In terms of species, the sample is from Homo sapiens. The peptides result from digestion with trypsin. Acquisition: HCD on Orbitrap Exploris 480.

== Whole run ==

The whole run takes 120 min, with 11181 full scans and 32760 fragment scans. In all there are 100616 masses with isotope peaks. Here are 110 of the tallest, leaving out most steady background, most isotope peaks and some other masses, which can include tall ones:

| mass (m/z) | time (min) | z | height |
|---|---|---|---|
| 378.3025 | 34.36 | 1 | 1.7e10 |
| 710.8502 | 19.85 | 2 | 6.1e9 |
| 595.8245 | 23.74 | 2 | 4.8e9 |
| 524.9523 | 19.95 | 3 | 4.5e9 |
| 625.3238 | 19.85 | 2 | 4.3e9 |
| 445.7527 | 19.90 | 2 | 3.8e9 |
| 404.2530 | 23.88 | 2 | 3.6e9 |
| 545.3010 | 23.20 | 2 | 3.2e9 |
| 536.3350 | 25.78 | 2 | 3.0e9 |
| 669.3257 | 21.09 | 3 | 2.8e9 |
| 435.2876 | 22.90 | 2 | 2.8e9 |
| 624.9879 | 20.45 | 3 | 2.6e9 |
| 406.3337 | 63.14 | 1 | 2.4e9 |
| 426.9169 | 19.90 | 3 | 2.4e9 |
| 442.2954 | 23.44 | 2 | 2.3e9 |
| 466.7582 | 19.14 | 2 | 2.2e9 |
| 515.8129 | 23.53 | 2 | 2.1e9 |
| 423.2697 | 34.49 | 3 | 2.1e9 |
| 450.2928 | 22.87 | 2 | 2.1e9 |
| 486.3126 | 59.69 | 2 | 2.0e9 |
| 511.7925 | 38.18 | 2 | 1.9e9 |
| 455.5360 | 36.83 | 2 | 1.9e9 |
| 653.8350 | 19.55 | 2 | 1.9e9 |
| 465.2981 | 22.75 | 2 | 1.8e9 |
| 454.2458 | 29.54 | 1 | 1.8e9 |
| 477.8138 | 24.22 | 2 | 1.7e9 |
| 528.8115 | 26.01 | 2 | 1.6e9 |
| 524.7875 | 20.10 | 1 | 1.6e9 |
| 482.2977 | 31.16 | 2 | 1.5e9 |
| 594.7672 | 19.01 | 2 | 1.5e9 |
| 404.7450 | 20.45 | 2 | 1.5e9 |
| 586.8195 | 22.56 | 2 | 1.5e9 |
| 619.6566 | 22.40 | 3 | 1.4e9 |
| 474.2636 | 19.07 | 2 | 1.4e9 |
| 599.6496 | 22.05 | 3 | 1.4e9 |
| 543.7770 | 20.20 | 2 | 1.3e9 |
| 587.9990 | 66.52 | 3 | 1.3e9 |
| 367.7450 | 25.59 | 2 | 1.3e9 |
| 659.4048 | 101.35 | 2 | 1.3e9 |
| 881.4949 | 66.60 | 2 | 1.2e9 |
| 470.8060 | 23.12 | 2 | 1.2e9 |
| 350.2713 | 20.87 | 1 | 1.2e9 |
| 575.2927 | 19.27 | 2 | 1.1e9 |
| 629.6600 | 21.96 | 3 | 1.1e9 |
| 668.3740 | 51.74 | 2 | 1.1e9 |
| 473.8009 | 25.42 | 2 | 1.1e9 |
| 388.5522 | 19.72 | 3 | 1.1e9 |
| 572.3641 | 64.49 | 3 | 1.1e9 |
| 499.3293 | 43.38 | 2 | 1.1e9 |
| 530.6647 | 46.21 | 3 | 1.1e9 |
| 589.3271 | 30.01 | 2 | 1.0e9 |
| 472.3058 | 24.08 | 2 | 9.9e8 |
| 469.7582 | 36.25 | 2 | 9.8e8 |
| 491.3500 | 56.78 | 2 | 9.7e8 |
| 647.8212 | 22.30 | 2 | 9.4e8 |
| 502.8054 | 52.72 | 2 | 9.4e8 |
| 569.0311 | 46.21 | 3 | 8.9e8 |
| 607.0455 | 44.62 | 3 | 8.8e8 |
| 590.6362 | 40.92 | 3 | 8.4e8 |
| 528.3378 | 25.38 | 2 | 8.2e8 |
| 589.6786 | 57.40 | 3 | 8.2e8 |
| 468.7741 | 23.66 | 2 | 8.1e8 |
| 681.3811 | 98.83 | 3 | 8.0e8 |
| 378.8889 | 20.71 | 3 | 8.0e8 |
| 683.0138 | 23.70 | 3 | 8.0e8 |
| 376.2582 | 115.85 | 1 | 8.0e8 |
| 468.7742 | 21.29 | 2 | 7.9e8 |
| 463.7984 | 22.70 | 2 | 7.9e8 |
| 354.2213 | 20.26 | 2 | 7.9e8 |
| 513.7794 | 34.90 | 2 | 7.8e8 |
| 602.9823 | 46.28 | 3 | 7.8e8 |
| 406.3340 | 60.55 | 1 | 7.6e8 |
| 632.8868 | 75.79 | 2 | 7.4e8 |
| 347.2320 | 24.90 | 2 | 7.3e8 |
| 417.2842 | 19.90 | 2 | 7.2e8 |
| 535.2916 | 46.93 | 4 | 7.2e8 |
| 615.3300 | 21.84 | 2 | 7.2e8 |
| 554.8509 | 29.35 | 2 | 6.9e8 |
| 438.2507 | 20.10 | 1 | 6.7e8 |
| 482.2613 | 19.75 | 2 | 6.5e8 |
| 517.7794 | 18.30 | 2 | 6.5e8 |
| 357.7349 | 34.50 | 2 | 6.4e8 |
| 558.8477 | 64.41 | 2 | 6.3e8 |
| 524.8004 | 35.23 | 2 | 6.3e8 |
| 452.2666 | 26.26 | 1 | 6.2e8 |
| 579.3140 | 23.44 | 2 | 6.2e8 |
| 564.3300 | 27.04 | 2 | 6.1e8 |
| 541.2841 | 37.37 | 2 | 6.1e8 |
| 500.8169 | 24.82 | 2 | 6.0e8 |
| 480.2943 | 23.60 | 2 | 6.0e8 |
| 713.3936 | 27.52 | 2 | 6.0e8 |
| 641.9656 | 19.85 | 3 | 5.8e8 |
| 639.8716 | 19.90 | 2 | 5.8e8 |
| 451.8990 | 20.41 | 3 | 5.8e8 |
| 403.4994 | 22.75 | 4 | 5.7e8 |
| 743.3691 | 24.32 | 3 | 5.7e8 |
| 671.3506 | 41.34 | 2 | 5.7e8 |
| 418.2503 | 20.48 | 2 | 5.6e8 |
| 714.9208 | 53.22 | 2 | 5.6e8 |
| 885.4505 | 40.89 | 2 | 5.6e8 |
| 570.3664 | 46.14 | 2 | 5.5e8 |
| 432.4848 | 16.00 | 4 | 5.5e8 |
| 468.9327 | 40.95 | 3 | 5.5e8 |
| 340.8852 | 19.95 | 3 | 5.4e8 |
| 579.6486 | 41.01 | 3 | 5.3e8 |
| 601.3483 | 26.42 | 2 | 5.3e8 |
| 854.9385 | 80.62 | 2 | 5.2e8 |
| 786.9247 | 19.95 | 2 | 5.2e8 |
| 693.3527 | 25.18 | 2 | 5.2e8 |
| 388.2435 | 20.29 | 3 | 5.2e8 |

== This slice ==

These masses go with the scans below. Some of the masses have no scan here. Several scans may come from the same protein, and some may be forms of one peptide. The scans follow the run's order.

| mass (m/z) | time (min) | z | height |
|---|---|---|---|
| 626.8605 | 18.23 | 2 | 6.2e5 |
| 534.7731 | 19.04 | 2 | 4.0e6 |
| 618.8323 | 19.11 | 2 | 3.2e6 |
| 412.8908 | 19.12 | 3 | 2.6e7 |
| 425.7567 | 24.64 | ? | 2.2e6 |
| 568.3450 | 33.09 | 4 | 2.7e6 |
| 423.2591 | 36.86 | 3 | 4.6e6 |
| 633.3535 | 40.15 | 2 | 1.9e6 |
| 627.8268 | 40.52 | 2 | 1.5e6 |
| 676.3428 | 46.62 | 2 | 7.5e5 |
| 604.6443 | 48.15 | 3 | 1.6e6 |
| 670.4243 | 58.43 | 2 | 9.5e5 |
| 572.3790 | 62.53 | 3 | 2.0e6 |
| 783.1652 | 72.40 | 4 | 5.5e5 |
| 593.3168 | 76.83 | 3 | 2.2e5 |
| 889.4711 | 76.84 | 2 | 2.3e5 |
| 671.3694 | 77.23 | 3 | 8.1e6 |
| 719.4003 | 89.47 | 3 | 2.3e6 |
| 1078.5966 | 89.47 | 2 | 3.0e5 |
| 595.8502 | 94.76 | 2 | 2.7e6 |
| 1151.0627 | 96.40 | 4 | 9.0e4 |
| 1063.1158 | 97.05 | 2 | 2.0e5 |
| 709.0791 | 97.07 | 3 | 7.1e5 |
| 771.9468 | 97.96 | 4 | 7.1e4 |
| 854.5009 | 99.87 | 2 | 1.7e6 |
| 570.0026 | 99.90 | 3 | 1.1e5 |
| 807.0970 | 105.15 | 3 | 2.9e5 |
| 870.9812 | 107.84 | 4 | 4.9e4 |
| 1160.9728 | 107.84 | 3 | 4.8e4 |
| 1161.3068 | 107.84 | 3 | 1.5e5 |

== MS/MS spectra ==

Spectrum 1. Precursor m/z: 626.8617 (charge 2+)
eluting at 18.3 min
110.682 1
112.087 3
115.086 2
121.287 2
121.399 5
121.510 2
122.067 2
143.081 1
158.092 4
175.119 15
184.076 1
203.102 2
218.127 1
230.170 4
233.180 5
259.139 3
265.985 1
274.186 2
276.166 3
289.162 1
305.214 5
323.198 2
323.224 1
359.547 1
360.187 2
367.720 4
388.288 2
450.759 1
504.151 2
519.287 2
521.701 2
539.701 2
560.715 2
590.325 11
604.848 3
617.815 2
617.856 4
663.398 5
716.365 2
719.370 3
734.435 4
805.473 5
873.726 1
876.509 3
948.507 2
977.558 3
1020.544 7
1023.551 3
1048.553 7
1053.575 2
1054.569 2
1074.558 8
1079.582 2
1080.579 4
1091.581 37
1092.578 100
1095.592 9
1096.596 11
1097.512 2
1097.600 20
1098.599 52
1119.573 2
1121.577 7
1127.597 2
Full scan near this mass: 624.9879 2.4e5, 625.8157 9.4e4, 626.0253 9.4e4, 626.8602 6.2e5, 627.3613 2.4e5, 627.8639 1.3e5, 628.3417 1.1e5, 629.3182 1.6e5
Candidate sequences:
1) K(tmtpro)TEAAATTR [50%]
2) (tmtpro)-KTEAAATTR [40%]
The doubt is over which residue is modified.
Protein: Microtubule-associated protein 4 (MAP4, P27816)
Marked peaks for the first candidate: 112.087 (imm. R-17), 158.092 (y1-17), 175.119 (y1), 259.139 (y2-17), 276.166 (y2), 305.214 (intact tag), 360.187 (y7^2), 367.720 (b4^2), 519.287 (y5), 590.325 (y6), 617.856 (precursor-18^2), 663.398 (b3), 719.370 (y7), 734.435 (b4), 805.473 (b5), 876.509 (b6), 977.558 (b7)

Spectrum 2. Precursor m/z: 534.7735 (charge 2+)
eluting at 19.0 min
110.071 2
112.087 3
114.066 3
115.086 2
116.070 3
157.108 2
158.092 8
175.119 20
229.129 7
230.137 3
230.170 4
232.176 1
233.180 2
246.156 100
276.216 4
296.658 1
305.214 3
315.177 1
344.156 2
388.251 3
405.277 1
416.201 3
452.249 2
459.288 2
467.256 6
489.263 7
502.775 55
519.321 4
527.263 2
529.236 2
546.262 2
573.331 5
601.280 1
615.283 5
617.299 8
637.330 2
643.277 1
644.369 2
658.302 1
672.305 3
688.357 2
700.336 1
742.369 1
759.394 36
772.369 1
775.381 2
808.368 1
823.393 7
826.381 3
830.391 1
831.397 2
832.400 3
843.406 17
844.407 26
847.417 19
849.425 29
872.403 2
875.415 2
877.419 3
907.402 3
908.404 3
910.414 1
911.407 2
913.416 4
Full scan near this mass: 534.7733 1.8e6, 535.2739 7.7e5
Candidate sequences:
1) (tmtpro)-M(ox)ANADAR [99%]
Protein: Procollagen-lysine,2-oxoglutarate 5-dioxygenase 1 (PLOD1, Q02809)
Marked peaks: 112.087 (imm. R-17), 157.108 (y1-18), 158.092 (y1-17), 175.119 (y1), 229.129 (y2-17), 246.156 (y2), 305.214 (intact tag), 344.156 (y3-17), 452.249 (b1), 459.288 (b2-64), 502.775 (precursor-64^2), 529.236 (y5-17), 546.262 (y5), 573.331 (b3-64), 617.299 (y6), 637.330 (b3), 644.369 (b4-64), 759.394 (b5-64), 823.393 (b5)

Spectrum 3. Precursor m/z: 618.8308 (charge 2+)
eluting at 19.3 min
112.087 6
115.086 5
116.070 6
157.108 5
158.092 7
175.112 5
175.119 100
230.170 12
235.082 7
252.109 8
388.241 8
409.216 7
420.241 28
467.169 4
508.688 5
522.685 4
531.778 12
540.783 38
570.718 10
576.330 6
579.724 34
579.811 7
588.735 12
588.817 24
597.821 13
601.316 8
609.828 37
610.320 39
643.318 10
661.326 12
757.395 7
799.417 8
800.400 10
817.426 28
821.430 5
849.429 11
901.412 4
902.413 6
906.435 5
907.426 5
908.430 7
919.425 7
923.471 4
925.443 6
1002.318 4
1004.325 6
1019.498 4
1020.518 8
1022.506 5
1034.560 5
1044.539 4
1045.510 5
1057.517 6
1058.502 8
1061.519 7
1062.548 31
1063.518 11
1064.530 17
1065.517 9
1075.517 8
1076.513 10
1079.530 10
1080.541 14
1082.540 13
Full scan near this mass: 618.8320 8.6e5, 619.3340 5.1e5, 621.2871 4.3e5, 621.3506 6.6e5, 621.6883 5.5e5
Candidate sequences:
1) (tmtpro)-DGVGSEGRR [85%]
2) another sequence or form [15%]
Protein: Collagen alpha-3(VI) chain (COL6A3, P12111)
Marked peaks: 112.087 (imm. R-17), 157.108 (y1-18), 158.092 (y1-17), 175.119 (y1), 388.241 (y3), 409.216 (y8^2), 420.241 (b1), 531.778 (b8^2), 576.330 (b3), 609.828 (precursor-18^2), 610.320 (precursor-17^2), 799.417 (y8-18), 800.400 (y8-17), 817.426 (y8), 821.430 (a6), 849.429 (b6), 1034.560 (a8), 1044.539 (b8-18), 1062.548 (b8)

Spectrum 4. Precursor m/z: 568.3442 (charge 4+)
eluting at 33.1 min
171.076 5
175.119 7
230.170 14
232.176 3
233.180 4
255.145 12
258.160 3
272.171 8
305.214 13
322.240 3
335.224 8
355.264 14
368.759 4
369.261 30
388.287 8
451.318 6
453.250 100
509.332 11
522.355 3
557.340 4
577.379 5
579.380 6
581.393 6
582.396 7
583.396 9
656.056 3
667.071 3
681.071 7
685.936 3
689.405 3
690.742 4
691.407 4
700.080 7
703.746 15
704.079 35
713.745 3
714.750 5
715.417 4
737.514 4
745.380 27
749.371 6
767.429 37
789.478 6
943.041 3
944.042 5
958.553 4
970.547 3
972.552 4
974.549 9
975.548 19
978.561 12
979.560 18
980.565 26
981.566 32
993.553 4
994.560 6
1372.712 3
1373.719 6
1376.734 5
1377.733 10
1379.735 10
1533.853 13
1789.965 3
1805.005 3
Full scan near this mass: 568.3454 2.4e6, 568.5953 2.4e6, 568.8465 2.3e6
Candidate sequences:
1) (tmtpro)-K(tmtpro)PTSAK(tmtpro)PSSTTPR [90%]
Protein: Microtubule-associated protein 4 (MAP4, P27816)
Marked peaks: 175.119 (y1), 255.145 (y2-17), 272.171 (y2), 305.214 (intact tag), 369.261 (b1^2), 509.332 (b6^3), 667.071 (b11^3), 737.514 (b1), 745.380 (y7), 767.429 (y12^2), 789.478 (int PTSAK(tmtpro)), 1533.853 (y12)

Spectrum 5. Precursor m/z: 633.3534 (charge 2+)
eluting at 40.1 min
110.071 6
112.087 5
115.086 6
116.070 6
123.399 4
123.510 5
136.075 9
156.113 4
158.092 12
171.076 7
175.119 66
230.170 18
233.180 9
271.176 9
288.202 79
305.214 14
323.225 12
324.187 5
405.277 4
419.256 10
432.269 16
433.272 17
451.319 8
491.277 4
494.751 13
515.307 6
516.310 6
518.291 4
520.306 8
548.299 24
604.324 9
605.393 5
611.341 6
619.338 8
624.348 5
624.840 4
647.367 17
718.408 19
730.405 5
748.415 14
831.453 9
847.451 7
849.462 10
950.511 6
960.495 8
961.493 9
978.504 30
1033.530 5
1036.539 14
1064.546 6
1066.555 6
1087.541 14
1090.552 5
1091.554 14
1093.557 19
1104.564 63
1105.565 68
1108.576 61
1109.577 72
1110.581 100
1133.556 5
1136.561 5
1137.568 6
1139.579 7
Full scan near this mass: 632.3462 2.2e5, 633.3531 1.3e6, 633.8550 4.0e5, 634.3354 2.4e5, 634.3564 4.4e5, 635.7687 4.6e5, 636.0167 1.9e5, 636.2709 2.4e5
Candidate sequences:
1) (tmtpro)-NEVTTEIR [99%]
Protein: Collagen alpha-3(VI) chain (COL6A3, P12111)
Marked peaks: 112.087 (imm. R-17), 158.092 (y1-17), 175.119 (y1), 271.176 (y2-17), 288.202 (y2), 305.214 (intact tag), 419.256 (b1), 518.291 (y4), 520.306 (a2), 548.299 (b2), 619.338 (y5), 624.348 (precursor-18^2), 624.840 (precursor-17^2), 647.367 (b3), 718.408 (y6), 730.405 (b4-18), 748.415 (b4), 831.453 (b5-18), 847.451 (y7), 849.462 (b5), 950.511 (a6), 960.495 (b6-18), 961.493 (b6-18 13C), 978.504 (b6)

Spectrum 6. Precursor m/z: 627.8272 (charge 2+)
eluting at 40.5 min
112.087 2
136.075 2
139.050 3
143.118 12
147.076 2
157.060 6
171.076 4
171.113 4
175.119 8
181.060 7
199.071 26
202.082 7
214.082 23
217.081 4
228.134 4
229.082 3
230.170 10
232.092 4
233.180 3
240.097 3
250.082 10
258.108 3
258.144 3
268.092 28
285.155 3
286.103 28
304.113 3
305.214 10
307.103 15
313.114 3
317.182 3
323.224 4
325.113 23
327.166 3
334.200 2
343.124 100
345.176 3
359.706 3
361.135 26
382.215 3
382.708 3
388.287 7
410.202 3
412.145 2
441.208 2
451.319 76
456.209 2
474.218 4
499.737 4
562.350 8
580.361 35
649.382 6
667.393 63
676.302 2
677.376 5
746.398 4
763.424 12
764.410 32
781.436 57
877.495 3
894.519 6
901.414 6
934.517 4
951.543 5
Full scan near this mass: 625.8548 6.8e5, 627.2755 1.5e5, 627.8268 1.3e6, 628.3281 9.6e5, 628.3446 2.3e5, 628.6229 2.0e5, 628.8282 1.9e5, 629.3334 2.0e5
Candidate sequences:
1) (ac)-SSSGLNSEK(tmtpro) [99%]
Protein: Bleomycin hydrolase (BLMH, Q13867)
Marked peaks: 143.118 (int GL-28), 171.113 (int GL), 199.071 (b2-18), 202.082 (int NS), 214.082 (int SSG-18), 217.081 (b2), 228.134 (int LN), 232.092 (int SSG), 258.144 (int SGL), 285.155 (int GLN), 286.103 (b3-18), 304.113 (b3), 305.214 (intact tag), 343.124 (b4-18), 345.176 (int SSGL), 361.135 (b4), 382.215 (y4-18^2), 382.708 (y4-17^2), 451.319 (y1), 456.209 (b5-18), 474.218 (b5), 562.350 (y2-18), 580.361 (y2), 649.382 (y3-18), 667.393 (y3), 763.424 (y4-18), 764.410 (y4-17), 781.436 (y4), 877.495 (y5-17), 894.519 (y5), 934.517 (y6-17), 951.543 (y6)

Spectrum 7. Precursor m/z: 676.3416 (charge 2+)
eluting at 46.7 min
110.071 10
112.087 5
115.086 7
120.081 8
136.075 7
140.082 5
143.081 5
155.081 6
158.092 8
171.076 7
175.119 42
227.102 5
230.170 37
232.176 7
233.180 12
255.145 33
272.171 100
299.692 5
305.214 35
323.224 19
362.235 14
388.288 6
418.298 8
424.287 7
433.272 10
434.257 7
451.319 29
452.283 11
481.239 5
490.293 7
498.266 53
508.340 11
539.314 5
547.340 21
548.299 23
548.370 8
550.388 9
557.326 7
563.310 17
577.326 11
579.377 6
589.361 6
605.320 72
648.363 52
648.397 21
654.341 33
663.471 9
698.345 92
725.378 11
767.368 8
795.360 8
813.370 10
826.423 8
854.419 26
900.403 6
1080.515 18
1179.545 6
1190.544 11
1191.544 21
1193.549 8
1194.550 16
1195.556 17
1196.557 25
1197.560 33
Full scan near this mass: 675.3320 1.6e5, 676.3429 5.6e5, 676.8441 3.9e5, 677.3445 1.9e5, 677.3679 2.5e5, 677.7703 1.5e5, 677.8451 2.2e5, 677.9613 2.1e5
Candidate sequences:
1) (tmtpro)-FSN(deam)AEPEPR [99%]
Protein: Septin-8 (SEPTIN8, Q92599)
Marked peaks: 112.087 (imm. R-17), 120.081 (imm. F), 158.092 (y1-17), 175.119 (y1), 227.102 (int EP), 255.145 (y2-17), 272.171 (y2), 305.214 (intact tag), 424.287 (a1), 452.283 (b1), 481.239 (y4-17), 498.266 (y4), 539.314 (b2), 654.341 (b3), 698.345 (y6), 725.378 (b4), 795.360 (y7-18), 813.370 (y7), 826.423 (a5), 854.419 (b5), 900.403 (y8), 1080.515 (b7)

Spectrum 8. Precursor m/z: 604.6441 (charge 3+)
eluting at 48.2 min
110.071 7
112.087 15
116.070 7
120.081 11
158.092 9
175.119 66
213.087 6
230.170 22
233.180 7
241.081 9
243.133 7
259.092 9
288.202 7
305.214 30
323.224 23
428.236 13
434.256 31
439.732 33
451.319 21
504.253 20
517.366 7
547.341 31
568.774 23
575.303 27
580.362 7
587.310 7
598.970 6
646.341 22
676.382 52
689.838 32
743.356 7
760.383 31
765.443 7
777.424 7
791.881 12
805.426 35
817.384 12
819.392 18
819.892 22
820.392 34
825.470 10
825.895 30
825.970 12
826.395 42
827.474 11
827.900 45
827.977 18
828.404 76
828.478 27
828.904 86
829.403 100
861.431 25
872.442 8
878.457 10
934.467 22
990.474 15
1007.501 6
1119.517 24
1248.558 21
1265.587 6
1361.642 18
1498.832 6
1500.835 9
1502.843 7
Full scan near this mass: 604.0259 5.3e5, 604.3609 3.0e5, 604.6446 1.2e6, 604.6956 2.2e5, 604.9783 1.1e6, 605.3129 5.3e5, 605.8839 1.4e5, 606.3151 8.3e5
Candidate sequences:
1) (tmtpro)-ELEEETNAFNRR [99%]
Protein: Septin-8 (SEPTIN8, Q92599)
Marked peaks: 112.087 (imm. R-17), 120.081 (imm. F), 158.092 (y1-17), 175.119 (y1), 241.081 (int EE-18), 243.133 (int LE), 259.092 (int EE), 305.214 (intact tag), 428.236 (y3-17), 434.256 (b1), 439.732 (y7^2), 504.253 (y8^2), 547.341 (b2), 568.774 (y9^2), 575.303 (y4-17), 598.970 (precursor-17^3), 646.341 (y5-17), 676.382 (b3), 689.838 (y11^2), 760.383 (y6-17), 777.424 (a4), 805.426 (b4), 861.431 (y7-17), 878.457 (y7), 934.467 (b5), 990.474 (y8-17), 1007.501 (y8), 1119.517 (y9-17), 1248.558 (y10-17), 1265.587 (y10), 1361.642 (y11-17)

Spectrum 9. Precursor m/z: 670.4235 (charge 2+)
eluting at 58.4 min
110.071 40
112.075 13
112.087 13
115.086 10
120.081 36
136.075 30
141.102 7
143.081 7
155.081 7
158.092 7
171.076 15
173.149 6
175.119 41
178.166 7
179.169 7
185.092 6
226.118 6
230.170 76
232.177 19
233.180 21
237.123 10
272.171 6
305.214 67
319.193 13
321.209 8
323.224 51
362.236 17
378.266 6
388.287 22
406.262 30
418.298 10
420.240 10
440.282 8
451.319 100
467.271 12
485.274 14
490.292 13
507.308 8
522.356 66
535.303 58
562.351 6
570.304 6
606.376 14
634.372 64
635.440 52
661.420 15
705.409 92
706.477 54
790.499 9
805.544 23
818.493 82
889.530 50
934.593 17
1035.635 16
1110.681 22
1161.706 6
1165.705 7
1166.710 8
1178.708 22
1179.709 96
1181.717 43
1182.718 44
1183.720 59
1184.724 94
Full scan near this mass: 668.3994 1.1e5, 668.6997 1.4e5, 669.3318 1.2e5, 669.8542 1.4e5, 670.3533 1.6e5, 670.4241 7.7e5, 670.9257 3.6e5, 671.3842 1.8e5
Candidate sequences:
1) (tmtpro)-TEVALAK(tmtpro) [99%]
Protein: Microtubule-associated protein 4 (MAP4, P27816)
Marked peaks: 305.214 (intact tag), 378.266 (a1), 406.262 (b1), 451.319 (y1), 507.308 (a2), 522.356 (y2), 535.303 (b2), 606.376 (a3), 634.372 (b3), 635.440 (y3), 661.420 (precursor-18^2), 705.409 (b4), 706.477 (y4), 790.499 (a5), 805.544 (y5), 818.493 (b5), 889.530 (b6), 934.593 (y6)

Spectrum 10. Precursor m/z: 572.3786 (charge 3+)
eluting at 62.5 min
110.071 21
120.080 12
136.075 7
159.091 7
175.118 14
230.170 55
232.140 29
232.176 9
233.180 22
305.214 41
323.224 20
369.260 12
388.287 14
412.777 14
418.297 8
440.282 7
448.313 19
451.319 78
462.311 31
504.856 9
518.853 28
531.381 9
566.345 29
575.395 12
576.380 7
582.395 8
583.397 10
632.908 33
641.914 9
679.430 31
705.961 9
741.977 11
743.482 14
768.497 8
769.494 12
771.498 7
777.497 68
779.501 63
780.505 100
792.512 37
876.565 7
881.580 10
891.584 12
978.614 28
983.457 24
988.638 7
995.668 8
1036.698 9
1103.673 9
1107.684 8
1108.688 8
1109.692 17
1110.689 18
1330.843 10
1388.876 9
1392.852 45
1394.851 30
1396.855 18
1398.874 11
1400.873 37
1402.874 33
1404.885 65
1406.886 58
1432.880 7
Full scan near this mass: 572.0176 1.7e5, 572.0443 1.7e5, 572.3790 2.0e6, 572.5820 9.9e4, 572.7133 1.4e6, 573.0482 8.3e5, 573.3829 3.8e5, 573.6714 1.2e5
Candidate sequences:
1) (tmtpro)-K(tmtpro)SVLLDK(tmtpro) [99%]
Protein: Collagen alpha-3(VI) chain (COL6A3, P12111)
Marked peaks: 305.214 (intact tag), 369.260 (b1^2), 412.777 (b2^2), 451.319 (y1), 462.311 (b3^2), 518.853 (b4^2), 566.345 (y2), 575.395 (b5^2), 632.908 (b6^2), 679.430 (y3), 792.512 (y4), 891.584 (y5), 978.614 (y6), 1036.698 (b4)

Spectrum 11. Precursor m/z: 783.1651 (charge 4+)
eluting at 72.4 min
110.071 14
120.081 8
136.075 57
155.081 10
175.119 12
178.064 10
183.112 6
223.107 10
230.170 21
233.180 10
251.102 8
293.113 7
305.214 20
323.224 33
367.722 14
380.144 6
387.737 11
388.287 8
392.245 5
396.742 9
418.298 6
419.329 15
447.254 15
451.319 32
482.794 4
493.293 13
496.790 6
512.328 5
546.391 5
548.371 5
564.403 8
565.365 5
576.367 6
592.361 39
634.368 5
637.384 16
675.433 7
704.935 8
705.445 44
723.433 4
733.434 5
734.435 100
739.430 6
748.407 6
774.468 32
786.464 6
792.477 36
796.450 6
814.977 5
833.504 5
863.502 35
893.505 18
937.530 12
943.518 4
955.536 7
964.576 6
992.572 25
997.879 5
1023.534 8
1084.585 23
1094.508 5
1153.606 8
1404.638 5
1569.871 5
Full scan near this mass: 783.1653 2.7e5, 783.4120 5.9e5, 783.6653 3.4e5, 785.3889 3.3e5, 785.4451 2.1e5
Candidate sequences:
1) (tmtpro)-STVISYEC(cam)C(cam)PGYE(me)K(tmtpro)VPGEK(tmtpro) [90%]
Protein: Transforming growth factor-beta-induced protein ig-h3 (TGFBI, Q15582)
Marked peaks: 136.075 (imm. Y), 155.081 (int PG), 223.107 (int SY-28), 251.102 (int SY), 293.113 (int YE), 305.214 (intact tag), 367.722 (y4^2), 380.144 (int SYE), 392.245 (b1), 451.319 (y1), 493.293 (b2), 548.371 (int E(me)K(tmtpro)-28), 576.367 (int E(me)K(tmtpro)), 592.361 (b3), 637.384 (y3), 675.433 (int E(me)K(tmtpro)V), 704.935 (y7^2), 705.445 (b4), 734.435 (y4), 739.430 (int YE(me)K(tmtpro)), 774.468 (b5-18), 786.464 (y8^2), 792.477 (b5), 796.450 (int GYE(me)K(tmtpro)), 814.977 (y9^2), 833.504 (y5), 863.502 (y10^2), 893.505 (int PGYE(me)K(tmtpro)), 937.530 (b6-18), 943.518 (y11^2), 955.536 (b6), 992.572 (int PGYE(me)K(tmtpro)V), 1023.534 (y12^2), 1084.585 (b7), 1404.638 (b9)

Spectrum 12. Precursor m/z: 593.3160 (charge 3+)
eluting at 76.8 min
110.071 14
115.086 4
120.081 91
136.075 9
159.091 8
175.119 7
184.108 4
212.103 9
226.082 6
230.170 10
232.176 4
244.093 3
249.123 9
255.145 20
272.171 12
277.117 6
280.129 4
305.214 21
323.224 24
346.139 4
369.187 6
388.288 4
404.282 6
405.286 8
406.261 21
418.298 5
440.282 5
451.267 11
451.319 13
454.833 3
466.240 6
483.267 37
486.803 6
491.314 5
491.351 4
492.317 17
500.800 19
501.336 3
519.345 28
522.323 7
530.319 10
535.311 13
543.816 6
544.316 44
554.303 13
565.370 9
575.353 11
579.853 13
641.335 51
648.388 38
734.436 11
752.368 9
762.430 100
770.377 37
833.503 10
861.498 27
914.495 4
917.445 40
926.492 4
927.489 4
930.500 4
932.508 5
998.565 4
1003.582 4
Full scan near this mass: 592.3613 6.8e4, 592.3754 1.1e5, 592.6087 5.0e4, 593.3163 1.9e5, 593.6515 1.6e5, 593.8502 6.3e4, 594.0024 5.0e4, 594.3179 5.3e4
Candidate sequences:
1) (tmtpro)-TIENVFESAPNPR [99%]
Protein: Collagen alpha-3(VI) chain (COL6A3, P12111)
Marked peaks: 120.081 (imm. F), 175.119 (y1), 184.108 (int PN-28), 212.103 (int PN), 226.082 (int EN-18), 244.093 (int EN), 249.123 (int FE-28), 255.145 (y2-17), 272.171 (y2), 277.117 (int FE), 305.214 (intact tag), 369.187 (y3-17), 406.261 (b1), 466.240 (y4-17), 483.267 (y4), 491.351 (a2), 501.336 (b2-18), 519.345 (b2), 554.303 (y5), 641.335 (y6), 648.388 (b3), 734.436 (a4), 752.368 (y7-18), 762.430 (b4), 770.377 (y7), 833.503 (a5), 861.498 (b5), 917.445 (y8)

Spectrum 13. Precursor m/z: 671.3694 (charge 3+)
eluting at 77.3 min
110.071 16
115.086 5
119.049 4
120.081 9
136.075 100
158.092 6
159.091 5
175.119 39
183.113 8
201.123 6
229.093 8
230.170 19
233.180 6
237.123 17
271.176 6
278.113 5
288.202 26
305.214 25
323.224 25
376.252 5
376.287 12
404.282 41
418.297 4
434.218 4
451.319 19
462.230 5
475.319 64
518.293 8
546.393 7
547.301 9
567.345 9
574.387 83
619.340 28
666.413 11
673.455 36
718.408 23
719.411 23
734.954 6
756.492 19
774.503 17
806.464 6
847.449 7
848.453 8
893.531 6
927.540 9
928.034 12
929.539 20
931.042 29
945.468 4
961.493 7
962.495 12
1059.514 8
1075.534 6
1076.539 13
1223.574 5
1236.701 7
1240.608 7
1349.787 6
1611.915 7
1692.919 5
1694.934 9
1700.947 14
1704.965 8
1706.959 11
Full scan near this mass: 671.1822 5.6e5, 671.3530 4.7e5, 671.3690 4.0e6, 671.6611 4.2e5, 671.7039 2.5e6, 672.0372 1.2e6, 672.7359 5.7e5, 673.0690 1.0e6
Against scan 5, this peptide measures about 746.39 Da heavier. Recurring here: that scan's y1, y2, y4, y5, y6 and y7.
Candidate sequences:
1) (tmtpro)-VAVVTYNNEVTTEIR [99%]
Protein: Collagen alpha-3(VI) chain (COL6A3, P12111)
Marked peaks: 136.075 (imm. Y), 158.092 (y1-17), 175.119 (y1), 183.113 (int VT-18), 201.123 (int VT), 229.093 (int NN), 271.176 (y2-17), 278.113 (int YN), 288.202 (y2), 305.214 (intact tag), 376.287 (a1), 404.282 (b1), 475.319 (b2), 518.293 (y4), 546.393 (a3), 574.387 (b3), 619.340 (y5), 673.455 (b4), 718.408 (y6), 756.492 (b5-18), 774.503 (b5), 847.449 (y7), 961.493 (y8), 1075.534 (y9)

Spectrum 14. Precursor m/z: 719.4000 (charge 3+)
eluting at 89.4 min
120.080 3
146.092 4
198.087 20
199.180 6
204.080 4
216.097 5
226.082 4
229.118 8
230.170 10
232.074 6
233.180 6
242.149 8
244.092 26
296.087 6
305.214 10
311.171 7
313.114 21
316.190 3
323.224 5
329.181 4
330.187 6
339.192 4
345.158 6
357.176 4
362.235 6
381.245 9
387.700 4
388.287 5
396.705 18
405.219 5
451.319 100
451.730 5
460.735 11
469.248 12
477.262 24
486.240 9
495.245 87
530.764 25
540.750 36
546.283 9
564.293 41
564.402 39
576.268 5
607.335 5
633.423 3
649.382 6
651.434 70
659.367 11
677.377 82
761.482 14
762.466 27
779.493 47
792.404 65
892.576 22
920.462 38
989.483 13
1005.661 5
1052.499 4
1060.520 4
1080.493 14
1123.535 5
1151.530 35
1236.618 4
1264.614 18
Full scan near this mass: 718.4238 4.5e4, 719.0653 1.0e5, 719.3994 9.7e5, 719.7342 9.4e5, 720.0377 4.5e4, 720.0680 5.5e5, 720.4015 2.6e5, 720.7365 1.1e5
Candidate sequences:
1) (tmtpro)-GDSIDQC(cam)ALIQSIK(tmtpro) [99%]
Protein: Collagen alpha-3(VI) chain (COL6A3, P12111)
Marked peaks: 198.087 (int QS-18), 204.080 (int C(cam)A-28), 216.097 (int QS), 229.118 (int ID), 232.074 (int C(cam)A), 242.149 (int IQ), 244.092 (int DQ), 305.214 (intact tag), 311.171 (int IQS-18), 329.181 (int IQS), 345.158 (int C(cam)AL), 357.176 (int IDQ), 362.235 (b1), 381.245 (y4-18^2), 451.319 (y1), 477.262 (b2), 546.283 (b3-18), 564.293 (b3), 564.402 (y2), 633.423 (y3-18), 649.382 (a4), 651.434 (y3), 659.367 (b4-18), 677.377 (b4), 761.482 (y4-18), 762.466 (y4-17), 779.493 (y4), 792.404 (b5), 892.576 (y5), 920.462 (b6), 1005.661 (y6), 1052.499 (a7), 1080.493 (b7), 1123.535 (a8), 1151.530 (b8), 1236.618 (a9), 1264.614 (b9)

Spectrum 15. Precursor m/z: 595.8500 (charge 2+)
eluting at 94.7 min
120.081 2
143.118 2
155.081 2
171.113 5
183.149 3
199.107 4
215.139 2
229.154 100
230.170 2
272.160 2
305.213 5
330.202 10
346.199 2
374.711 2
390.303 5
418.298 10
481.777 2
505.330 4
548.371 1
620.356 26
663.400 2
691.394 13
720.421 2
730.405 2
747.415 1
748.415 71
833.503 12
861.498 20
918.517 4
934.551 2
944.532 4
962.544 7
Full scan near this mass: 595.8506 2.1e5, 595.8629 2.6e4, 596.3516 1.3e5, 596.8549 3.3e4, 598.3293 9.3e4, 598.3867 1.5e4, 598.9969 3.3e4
Candidate sequences:
1) (tmtpro)-LSDAGITPL [99%]
Protein: Collagen alpha-3(VI) chain (COL6A3, P12111)
Marked peaks: 143.118 (int GI-28), 171.113 (int GI), 199.107 (int TP), 215.139 (int IT), 229.154 (y2), 272.160 (int GIT), 305.213 (intact tag), 330.202 (y3), 390.303 (a1), 418.298 (b1), 505.330 (b2), 620.356 (b3), 663.400 (a4), 691.394 (b4), 720.421 (a5), 730.405 (b5-18), 748.415 (b5), 833.503 (a6), 861.498 (b6), 934.551 (a7), 944.532 (b7-18), 962.544 (b7)

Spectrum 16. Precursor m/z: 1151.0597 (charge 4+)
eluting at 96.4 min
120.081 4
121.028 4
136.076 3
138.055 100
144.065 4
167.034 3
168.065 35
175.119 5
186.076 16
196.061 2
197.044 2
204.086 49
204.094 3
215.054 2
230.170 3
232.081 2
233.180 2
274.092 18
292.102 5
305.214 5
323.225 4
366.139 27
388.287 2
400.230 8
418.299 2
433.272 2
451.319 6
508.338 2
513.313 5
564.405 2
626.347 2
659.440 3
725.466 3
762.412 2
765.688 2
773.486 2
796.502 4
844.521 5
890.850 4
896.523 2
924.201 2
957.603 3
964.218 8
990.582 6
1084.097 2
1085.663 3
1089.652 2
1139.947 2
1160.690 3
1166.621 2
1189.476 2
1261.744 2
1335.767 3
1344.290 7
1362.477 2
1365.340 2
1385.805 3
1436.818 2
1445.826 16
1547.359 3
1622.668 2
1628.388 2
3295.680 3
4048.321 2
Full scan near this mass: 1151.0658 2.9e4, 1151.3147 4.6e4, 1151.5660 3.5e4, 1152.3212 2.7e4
Candidate sequences:
1) (tmtpro)-QLINALQIN(HexNAc4Hex5NeuAc1)NTAVGHALVLPAGR [90%]
Protein: Collagen alpha-3(VI) chain (COL6A3, P12111)
Marked peaks: 138.055 (ox HexNAc fragment), 144.065 (ox HexNAc fragment), 168.065 (ox HexNAc-2H2O), 175.119 (y1), 186.076 (ox HexNAc-H2O), 204.086 (ox HexNAc), 274.092 (ox NeuAc-H2O), 292.102 (ox NeuAc), 305.214 (intact tag), 366.139 (ox HexHexNAc), 400.230 (y4), 433.272 (b1), 513.313 (y5), 659.440 (b3), 725.466 (y7), 773.486 (b4), 796.502 (y8), 844.521 (b5), 896.523 (Y0^3), 957.603 (b6), 964.218 (Y1^3), 990.582 (y10), 1085.663 (b7), 1089.652 (y11), 1139.947 (Y4^3), 1160.690 (y12), 1261.744 (y13), 1344.290 (Y0^2), 1445.826 (Y1^2), 1547.359 (Y2^2), 1628.388 (Y3^2)

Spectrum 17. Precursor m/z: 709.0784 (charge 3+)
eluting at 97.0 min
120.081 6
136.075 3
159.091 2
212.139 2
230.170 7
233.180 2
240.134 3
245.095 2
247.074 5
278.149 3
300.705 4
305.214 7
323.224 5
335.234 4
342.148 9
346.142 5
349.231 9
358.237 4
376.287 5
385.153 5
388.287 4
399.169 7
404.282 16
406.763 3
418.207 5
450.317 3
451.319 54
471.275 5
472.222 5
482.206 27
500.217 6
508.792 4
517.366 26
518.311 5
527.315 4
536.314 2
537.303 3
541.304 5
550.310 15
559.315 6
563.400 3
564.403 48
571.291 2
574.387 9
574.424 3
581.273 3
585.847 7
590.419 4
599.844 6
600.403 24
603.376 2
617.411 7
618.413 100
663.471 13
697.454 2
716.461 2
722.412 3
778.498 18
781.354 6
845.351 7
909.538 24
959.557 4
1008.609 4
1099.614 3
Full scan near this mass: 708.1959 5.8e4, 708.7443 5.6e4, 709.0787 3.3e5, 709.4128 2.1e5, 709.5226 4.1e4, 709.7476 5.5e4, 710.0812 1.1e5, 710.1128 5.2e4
Candidate sequences:
1) (tmtpro)-VLTPPM(ox)GTVMDVLK(tmtpro) [99%]
Protein: Transforming growth factor-beta-induced protein ig-h3 (TGFBI, Q15582)
Marked peaks: 245.095 (int PM(ox)), 247.074 (int MD), 305.214 (intact tag), 342.148 (int PPM(ox)), 346.142 (int VMD), 376.287 (a1), 399.169 (int PPM(ox)G), 404.282 (b1), 451.319 (y1), 500.217 (int PPM(ox)GT), 517.366 (b2), 564.403 (y2), 590.419 (a3), 600.403 (b3-18), 618.413 (b3), 663.471 (y3), 697.454 (b4-18), 778.498 (y4), 909.538 (y5), 959.557 (b6), 1008.609 (y6), 1099.614 (b8-18)

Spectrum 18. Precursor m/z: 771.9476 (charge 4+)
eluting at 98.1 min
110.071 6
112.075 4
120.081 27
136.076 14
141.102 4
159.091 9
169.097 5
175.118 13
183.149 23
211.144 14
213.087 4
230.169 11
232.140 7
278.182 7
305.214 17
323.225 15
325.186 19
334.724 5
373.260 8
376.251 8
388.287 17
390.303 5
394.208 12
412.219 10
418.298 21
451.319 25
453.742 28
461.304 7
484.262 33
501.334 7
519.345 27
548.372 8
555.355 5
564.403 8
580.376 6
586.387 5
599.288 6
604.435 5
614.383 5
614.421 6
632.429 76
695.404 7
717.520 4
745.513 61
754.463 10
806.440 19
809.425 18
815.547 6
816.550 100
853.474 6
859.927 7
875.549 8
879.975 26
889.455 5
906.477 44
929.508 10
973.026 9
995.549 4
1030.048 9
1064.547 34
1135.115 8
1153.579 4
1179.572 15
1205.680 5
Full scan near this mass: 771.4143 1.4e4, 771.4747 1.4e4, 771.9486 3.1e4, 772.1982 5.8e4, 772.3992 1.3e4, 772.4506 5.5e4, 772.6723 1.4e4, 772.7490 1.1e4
Candidate sequences:
1) (tmtpro)-LTLLAPLNSVFK(tmtpro)DGTPPIDAHTR [99%]
Protein: Transforming growth factor-beta-induced protein ig-h3 (TGFBI, Q15582)
Marked peaks: 110.071 (imm. H), 120.081 (imm. F), 141.102 (int AP-28), 169.097 (int AP), 175.118 (y1), 183.149 (int PL-28), 211.144 (int PL), 305.214 (intact tag), 325.186 (int PLN), 390.303 (a1), 412.219 (int PLNS), 418.298 (b1), 453.742 (y8^2), 484.262 (y4), 501.334 (b2-18), 519.345 (b2), 580.376 (int FK(tmtpro)), 599.288 (y5), 604.435 (a3), 614.421 (b3-18), 632.429 (b3), 695.404 (int FK(tmtpro)D), 717.520 (a4), 745.513 (b4), 806.440 (y12^2), 809.425 (y7), 816.550 (b5), 879.975 (y13^2), 889.455 (y8-17), 906.477 (y8), 929.508 (y14^2), 973.026 (y15^2), 1030.048 (y16^2), 1064.547 (y10), 1135.115 (y18^2), 1179.572 (y11)

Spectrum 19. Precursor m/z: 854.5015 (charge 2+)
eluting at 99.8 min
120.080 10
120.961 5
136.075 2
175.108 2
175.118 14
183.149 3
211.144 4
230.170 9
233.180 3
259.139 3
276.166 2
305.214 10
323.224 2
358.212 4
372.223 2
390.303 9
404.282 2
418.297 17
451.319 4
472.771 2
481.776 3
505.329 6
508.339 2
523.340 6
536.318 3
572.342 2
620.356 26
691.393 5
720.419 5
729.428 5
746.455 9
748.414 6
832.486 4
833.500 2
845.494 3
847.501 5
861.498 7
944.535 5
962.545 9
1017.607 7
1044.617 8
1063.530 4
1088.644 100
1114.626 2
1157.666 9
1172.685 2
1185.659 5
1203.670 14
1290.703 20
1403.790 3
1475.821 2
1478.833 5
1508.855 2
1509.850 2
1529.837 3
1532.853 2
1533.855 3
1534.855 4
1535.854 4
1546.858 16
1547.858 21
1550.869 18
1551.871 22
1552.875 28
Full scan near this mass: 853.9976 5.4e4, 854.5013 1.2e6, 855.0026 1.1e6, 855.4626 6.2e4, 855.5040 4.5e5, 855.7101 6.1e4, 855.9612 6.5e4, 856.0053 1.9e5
Compared with scan 15, this peptide measures about 517.30 Da heavier. Recurring here: scan 15's b1, b2, b3, b4, b5, b6 and b7. Moved by the same mass: scan 15's y2 to 746.455 (y6 here), y3 to 847.501 (y7 here).
Candidate sequences:
1) (tmtpro)-LSDAGITPLFLTR [99%]
Protein: Collagen alpha-3(VI) chain (COL6A3, P12111)
Marked peaks: 120.080 (imm. F), 175.118 (y1), 183.149 (int PL-28), 211.144 (int PL), 259.139 (y2-17), 276.166 (y2), 305.214 (intact tag), 358.212 (int PLF), 372.223 (y3-17), 390.303 (a1), 418.297 (b1), 505.329 (b2), 536.318 (y4), 572.342 (int PLFLT), 620.356 (b3), 691.393 (b4), 720.419 (a5), 729.428 (y6-17), 746.455 (y6), 748.414 (b5), 833.500 (a6), 845.494 (precursor-18^2), 847.501 (y7), 861.498 (b6), 944.535 (b7-18), 962.545 (b7), 1017.607 (y9), 1088.644 (y10), 1172.685 (b9), 1185.659 (y11-18), 1203.670 (y11), 1290.703 (y12)

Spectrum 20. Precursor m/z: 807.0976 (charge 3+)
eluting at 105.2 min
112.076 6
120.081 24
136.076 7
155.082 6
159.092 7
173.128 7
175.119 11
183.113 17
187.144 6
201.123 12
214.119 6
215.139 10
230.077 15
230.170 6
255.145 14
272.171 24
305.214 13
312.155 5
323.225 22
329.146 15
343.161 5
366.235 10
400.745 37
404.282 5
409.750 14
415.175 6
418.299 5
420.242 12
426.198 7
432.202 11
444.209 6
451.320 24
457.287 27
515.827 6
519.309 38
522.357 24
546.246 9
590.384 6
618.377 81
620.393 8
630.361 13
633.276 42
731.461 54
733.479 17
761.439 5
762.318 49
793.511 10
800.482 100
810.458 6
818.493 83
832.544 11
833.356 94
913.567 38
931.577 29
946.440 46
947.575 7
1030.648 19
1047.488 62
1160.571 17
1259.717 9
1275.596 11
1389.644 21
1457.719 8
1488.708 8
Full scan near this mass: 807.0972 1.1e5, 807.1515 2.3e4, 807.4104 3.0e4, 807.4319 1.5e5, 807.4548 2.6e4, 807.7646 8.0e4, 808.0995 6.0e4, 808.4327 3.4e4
Candidate sequences:
1) (tmtpro)-DVVLSIVNDLTIAESNC(cam)PR [99%]
Protein: Collagen alpha-3(VI) chain (COL6A3, P12111)
Marked peaks: 173.128 (int LS-28), 175.119 (y1), 183.113 (int LS-18), 187.144 (int LT-28), 201.123 (int LS), 214.119 (int VN), 215.139 (int LT), 230.077 (int ND), 255.145 (y2-17), 272.171 (y2), 305.214 (intact tag), 329.146 (int VND), 343.161 (int NDL), 415.175 (y3-17), 420.242 (b1), 432.202 (y3), 444.209 (int NDLT), 519.309 (b2), 546.246 (y4), 590.384 (a3), 618.377 (b3), 633.276 (y5), 731.461 (b4), 762.318 (y6), 800.482 (b5-18), 818.493 (b5), 833.356 (y7), 913.567 (b6-18), 931.577 (b6), 946.440 (y8), 1030.648 (b7), 1047.488 (y9), 1160.571 (y10), 1259.717 (b9), 1275.596 (y11), 1389.644 (y12), 1488.708 (y13)

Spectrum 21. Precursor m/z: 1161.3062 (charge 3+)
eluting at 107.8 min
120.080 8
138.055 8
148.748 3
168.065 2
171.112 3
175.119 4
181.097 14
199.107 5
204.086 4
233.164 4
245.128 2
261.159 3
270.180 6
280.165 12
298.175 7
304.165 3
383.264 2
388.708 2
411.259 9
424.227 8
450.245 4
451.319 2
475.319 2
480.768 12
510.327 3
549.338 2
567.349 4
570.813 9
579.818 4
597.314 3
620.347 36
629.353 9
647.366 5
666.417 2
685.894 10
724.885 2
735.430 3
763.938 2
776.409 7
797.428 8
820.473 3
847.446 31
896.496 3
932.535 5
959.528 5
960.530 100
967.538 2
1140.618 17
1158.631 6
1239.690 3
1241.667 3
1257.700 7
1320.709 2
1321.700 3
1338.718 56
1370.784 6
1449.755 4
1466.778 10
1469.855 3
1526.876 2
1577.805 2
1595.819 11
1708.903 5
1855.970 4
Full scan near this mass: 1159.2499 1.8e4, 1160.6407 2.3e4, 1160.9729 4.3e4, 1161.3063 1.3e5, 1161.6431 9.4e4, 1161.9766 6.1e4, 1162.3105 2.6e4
Candidate sequences:
1) (tmtpro)-GIGDEALPTVLVGVFIEQPTPFVSLFFQR picked at isotope +1 [99%]
Protein: Procollagen-lysine,2-oxoglutarate 5-dioxygenase 1 (PLOD1, Q02809)
Marked peaks: 120.080 (imm. F), 171.112 (int IG), 175.119 (y1), 181.097 (int PT-18), 199.107 (int PT), 233.164 (int FI-28), 245.128 (int PF), 261.159 (int FI), 270.180 (int LVG), 280.165 (int PTV-18), 298.175 (int PTV), 304.165 (int GVF), 411.259 (int LPTV), 450.245 (y3), 475.319 (b2), 510.327 (int PTVLV), 567.349 (int PTVLVG), 570.813 (y9^2), 597.314 (y4), 629.353 (b4-18), 647.366 (b4), 724.885 (y12-18^2), 776.409 (b5), 797.428 (y6), 847.446 (b6), 896.496 (y7), 932.535 (a7), 960.530 (b7), 1140.618 (y9), 1158.631 (b9), 1239.690 (b10-18), 1241.667 (y10), 1257.700 (b10), 1320.709 (y11-18), 1321.700 (y11-17), 1338.718 (y11), 1370.784 (b11), 1449.755 (y12-17), 1466.778 (y12), 1469.855 (b12), 1526.876 (b13), 1577.805 (y13-18), 1595.819 (y13), 1708.903 (y14), 1855.970 (y15)

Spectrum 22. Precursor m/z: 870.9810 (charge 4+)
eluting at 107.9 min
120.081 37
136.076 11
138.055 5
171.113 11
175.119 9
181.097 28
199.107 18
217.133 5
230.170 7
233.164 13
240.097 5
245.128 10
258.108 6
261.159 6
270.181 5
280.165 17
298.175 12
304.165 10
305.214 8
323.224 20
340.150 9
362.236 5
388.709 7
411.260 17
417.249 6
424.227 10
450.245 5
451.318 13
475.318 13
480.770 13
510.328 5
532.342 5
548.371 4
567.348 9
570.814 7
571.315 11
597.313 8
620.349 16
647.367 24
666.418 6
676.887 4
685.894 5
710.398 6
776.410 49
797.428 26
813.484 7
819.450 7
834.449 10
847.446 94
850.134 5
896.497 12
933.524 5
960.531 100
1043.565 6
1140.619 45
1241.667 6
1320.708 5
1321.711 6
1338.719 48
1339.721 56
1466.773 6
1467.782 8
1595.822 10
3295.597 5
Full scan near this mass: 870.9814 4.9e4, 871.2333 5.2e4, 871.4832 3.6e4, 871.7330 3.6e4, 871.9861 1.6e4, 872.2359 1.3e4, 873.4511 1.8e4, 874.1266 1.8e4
Candidate sequences:
1) (tmtpro)-GIGDEALPTVLVGVFIEQPTPFVSLFFQR [99%]
Protein: Procollagen-lysine,2-oxoglutarate 5-dioxygenase 1 (PLOD1, Q02809)
Marked peaks: 120.081 (imm. F), 171.113 (int IG), 175.119 (y1), 181.097 (int PT-18), 199.107 (int PT), 217.133 (int PF-28), 233.164 (int FI-28), 240.097 (int EQ-18), 245.128 (int PF), 258.108 (int EQ), 261.159 (int FI), 270.181 (int LVG), 280.165 (int PTV-18), 298.175 (int PTV), 304.165 (int GVF), 305.214 (intact tag), 362.236 (b1), 411.260 (int LPTV), 417.249 (int GVFI), 450.245 (y3), 475.318 (b2), 510.328 (int PTVLV), 532.342 (b3), 567.348 (int PTVLVG), 570.814 (y9^2), 597.313 (y4), 647.367 (b4), 710.398 (y5), 776.410 (b5), 797.428 (y6), 819.450 (a6), 847.446 (b6), 896.497 (y7), 960.531 (b7), 1043.565 (y8), 1140.619 (y9), 1241.667 (y10), 1320.708 (y11-18), 1321.711 (y11-18 13C), 1338.719 (y11), 1339.721 (y11 13C), 1466.773 (y12), 1467.782 (y12 13C), 1595.822 (y13)

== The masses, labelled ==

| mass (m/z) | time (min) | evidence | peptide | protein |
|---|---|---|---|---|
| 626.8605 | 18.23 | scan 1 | K(tmtpro)TEAAATTR (site uncertain) | MAP4 |
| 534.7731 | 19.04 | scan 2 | (tmtpro)-M(ox)ANADAR | PLOD1 |
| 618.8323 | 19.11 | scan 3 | (tmtpro)-DGVGSEGRR | COL6A3 |
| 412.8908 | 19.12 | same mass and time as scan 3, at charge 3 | (tmtpro)-DGVGSEGRR | COL6A3 |
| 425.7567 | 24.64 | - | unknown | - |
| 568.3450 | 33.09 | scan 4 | (tmtpro)-K(tmtpro)PTSAK(tmtpro)PSSTTPR | MAP4 |
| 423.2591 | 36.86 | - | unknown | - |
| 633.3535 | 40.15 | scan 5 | (tmtpro)-NEVTTEIR | COL6A3 |
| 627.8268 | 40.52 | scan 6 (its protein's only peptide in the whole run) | (ac)-SSSGLNSEK(tmtpro) | BLMH (rests on one peptide) |
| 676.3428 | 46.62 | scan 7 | (tmtpro)-FSN(deam)AEPEPR | SEPTIN8 |
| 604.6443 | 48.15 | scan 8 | (tmtpro)-ELEEETNAFNRR | SEPTIN8 |
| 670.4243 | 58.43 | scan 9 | (tmtpro)-TEVALAK(tmtpro) | MAP4 |
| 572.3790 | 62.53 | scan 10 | (tmtpro)-K(tmtpro)SVLLDK(tmtpro) | COL6A3 |
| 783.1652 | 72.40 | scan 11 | (tmtpro)-STVISYEC(cam)C(cam)PGYE(me)K(tmtpro)VPGEK(tmtpro) | TGFBI |
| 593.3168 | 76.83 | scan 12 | (tmtpro)-TIENVFESAPNPR | COL6A3 |
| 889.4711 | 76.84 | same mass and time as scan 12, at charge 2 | (tmtpro)-TIENVFESAPNPR | COL6A3 |
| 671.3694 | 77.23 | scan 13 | (tmtpro)-VAVVTYNNEVTTEIR | COL6A3 |
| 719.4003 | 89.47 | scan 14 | (tmtpro)-GDSIDQC(cam)ALIQSIK(tmtpro) | COL6A3 |
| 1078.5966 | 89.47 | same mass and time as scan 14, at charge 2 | (tmtpro)-GDSIDQC(cam)ALIQSIK(tmtpro) | COL6A3 |
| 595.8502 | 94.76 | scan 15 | (tmtpro)-LSDAGITPL | COL6A3 |
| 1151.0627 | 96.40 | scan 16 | (tmtpro)-QLINALQIN(HexNAc4Hex5NeuAc1)NTAVGHALVLPAGR | COL6A3 |
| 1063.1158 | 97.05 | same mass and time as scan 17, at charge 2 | (tmtpro)-VLTPPM(ox)GTVMDVLK(tmtpro) | TGFBI |
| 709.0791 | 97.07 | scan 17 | (tmtpro)-VLTPPM(ox)GTVMDVLK(tmtpro) | TGFBI |
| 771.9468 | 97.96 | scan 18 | (tmtpro)-LTLLAPLNSVFK(tmtpro)DGTPPIDAHTR | TGFBI |
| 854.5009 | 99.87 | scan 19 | (tmtpro)-LSDAGITPLFLTR | COL6A3 |
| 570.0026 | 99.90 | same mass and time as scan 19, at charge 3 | (tmtpro)-LSDAGITPLFLTR | COL6A3 |
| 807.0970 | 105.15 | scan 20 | (tmtpro)-DVVLSIVNDLTIAESNC(cam)PR | COL6A3 |
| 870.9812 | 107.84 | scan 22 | (tmtpro)-GIGDEALPTVLVGVFIEQPTPFVSLFFQR | PLOD1 |
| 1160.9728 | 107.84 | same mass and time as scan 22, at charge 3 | (tmtpro)-GIGDEALPTVLVGVFIEQPTPFVSLFFQR | PLOD1 |
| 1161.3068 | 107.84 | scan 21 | (tmtpro)-GIGDEALPTVLVGVFIEQPTPFVSLFFQR picked at isotope +1 | PLOD1 |

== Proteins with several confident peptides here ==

- Scans 1, 4 and 9: 3 peptides of Microtubule-associated protein 4 (MAP4, P27816). These scans cover residues 270-276, 907-919 and 959-967 of its 1152 residues.
- Scans 2, 21 and 22: 2 peptides of Procollagen-lysine,2-oxoglutarate 5-dioxygenase 1 (PLOD1, Q02809). These scans cover residues 279-307 and 356-362 of its 727 residues.
- Scans 3, 5, 10, 12, 13, 14, 15, 16, 19 and 20: 10 peptides of Collagen alpha-3(VI) chain (COL6A3, P12111). These scans cover residues 2299-2307, 2371-2384, 2423-2441, 2445-2459, 2466-2472, 2533-2545, 2550-2572 and 2722-2734 of its 3177 residues.
- Scans 7 and 8: 2 peptides of Septin-8 (SEPTIN8, Q92599). These scans cover residues 9-17 and 390-401 of its 483 residues.
- Scans 11, 17 and 18: 3 peptides of Transforming growth factor-beta-induced protein ig-h3 (TGFBI, Q15582). These scans cover residues 77-95, 410-432 and 497-510 of its 683 residues.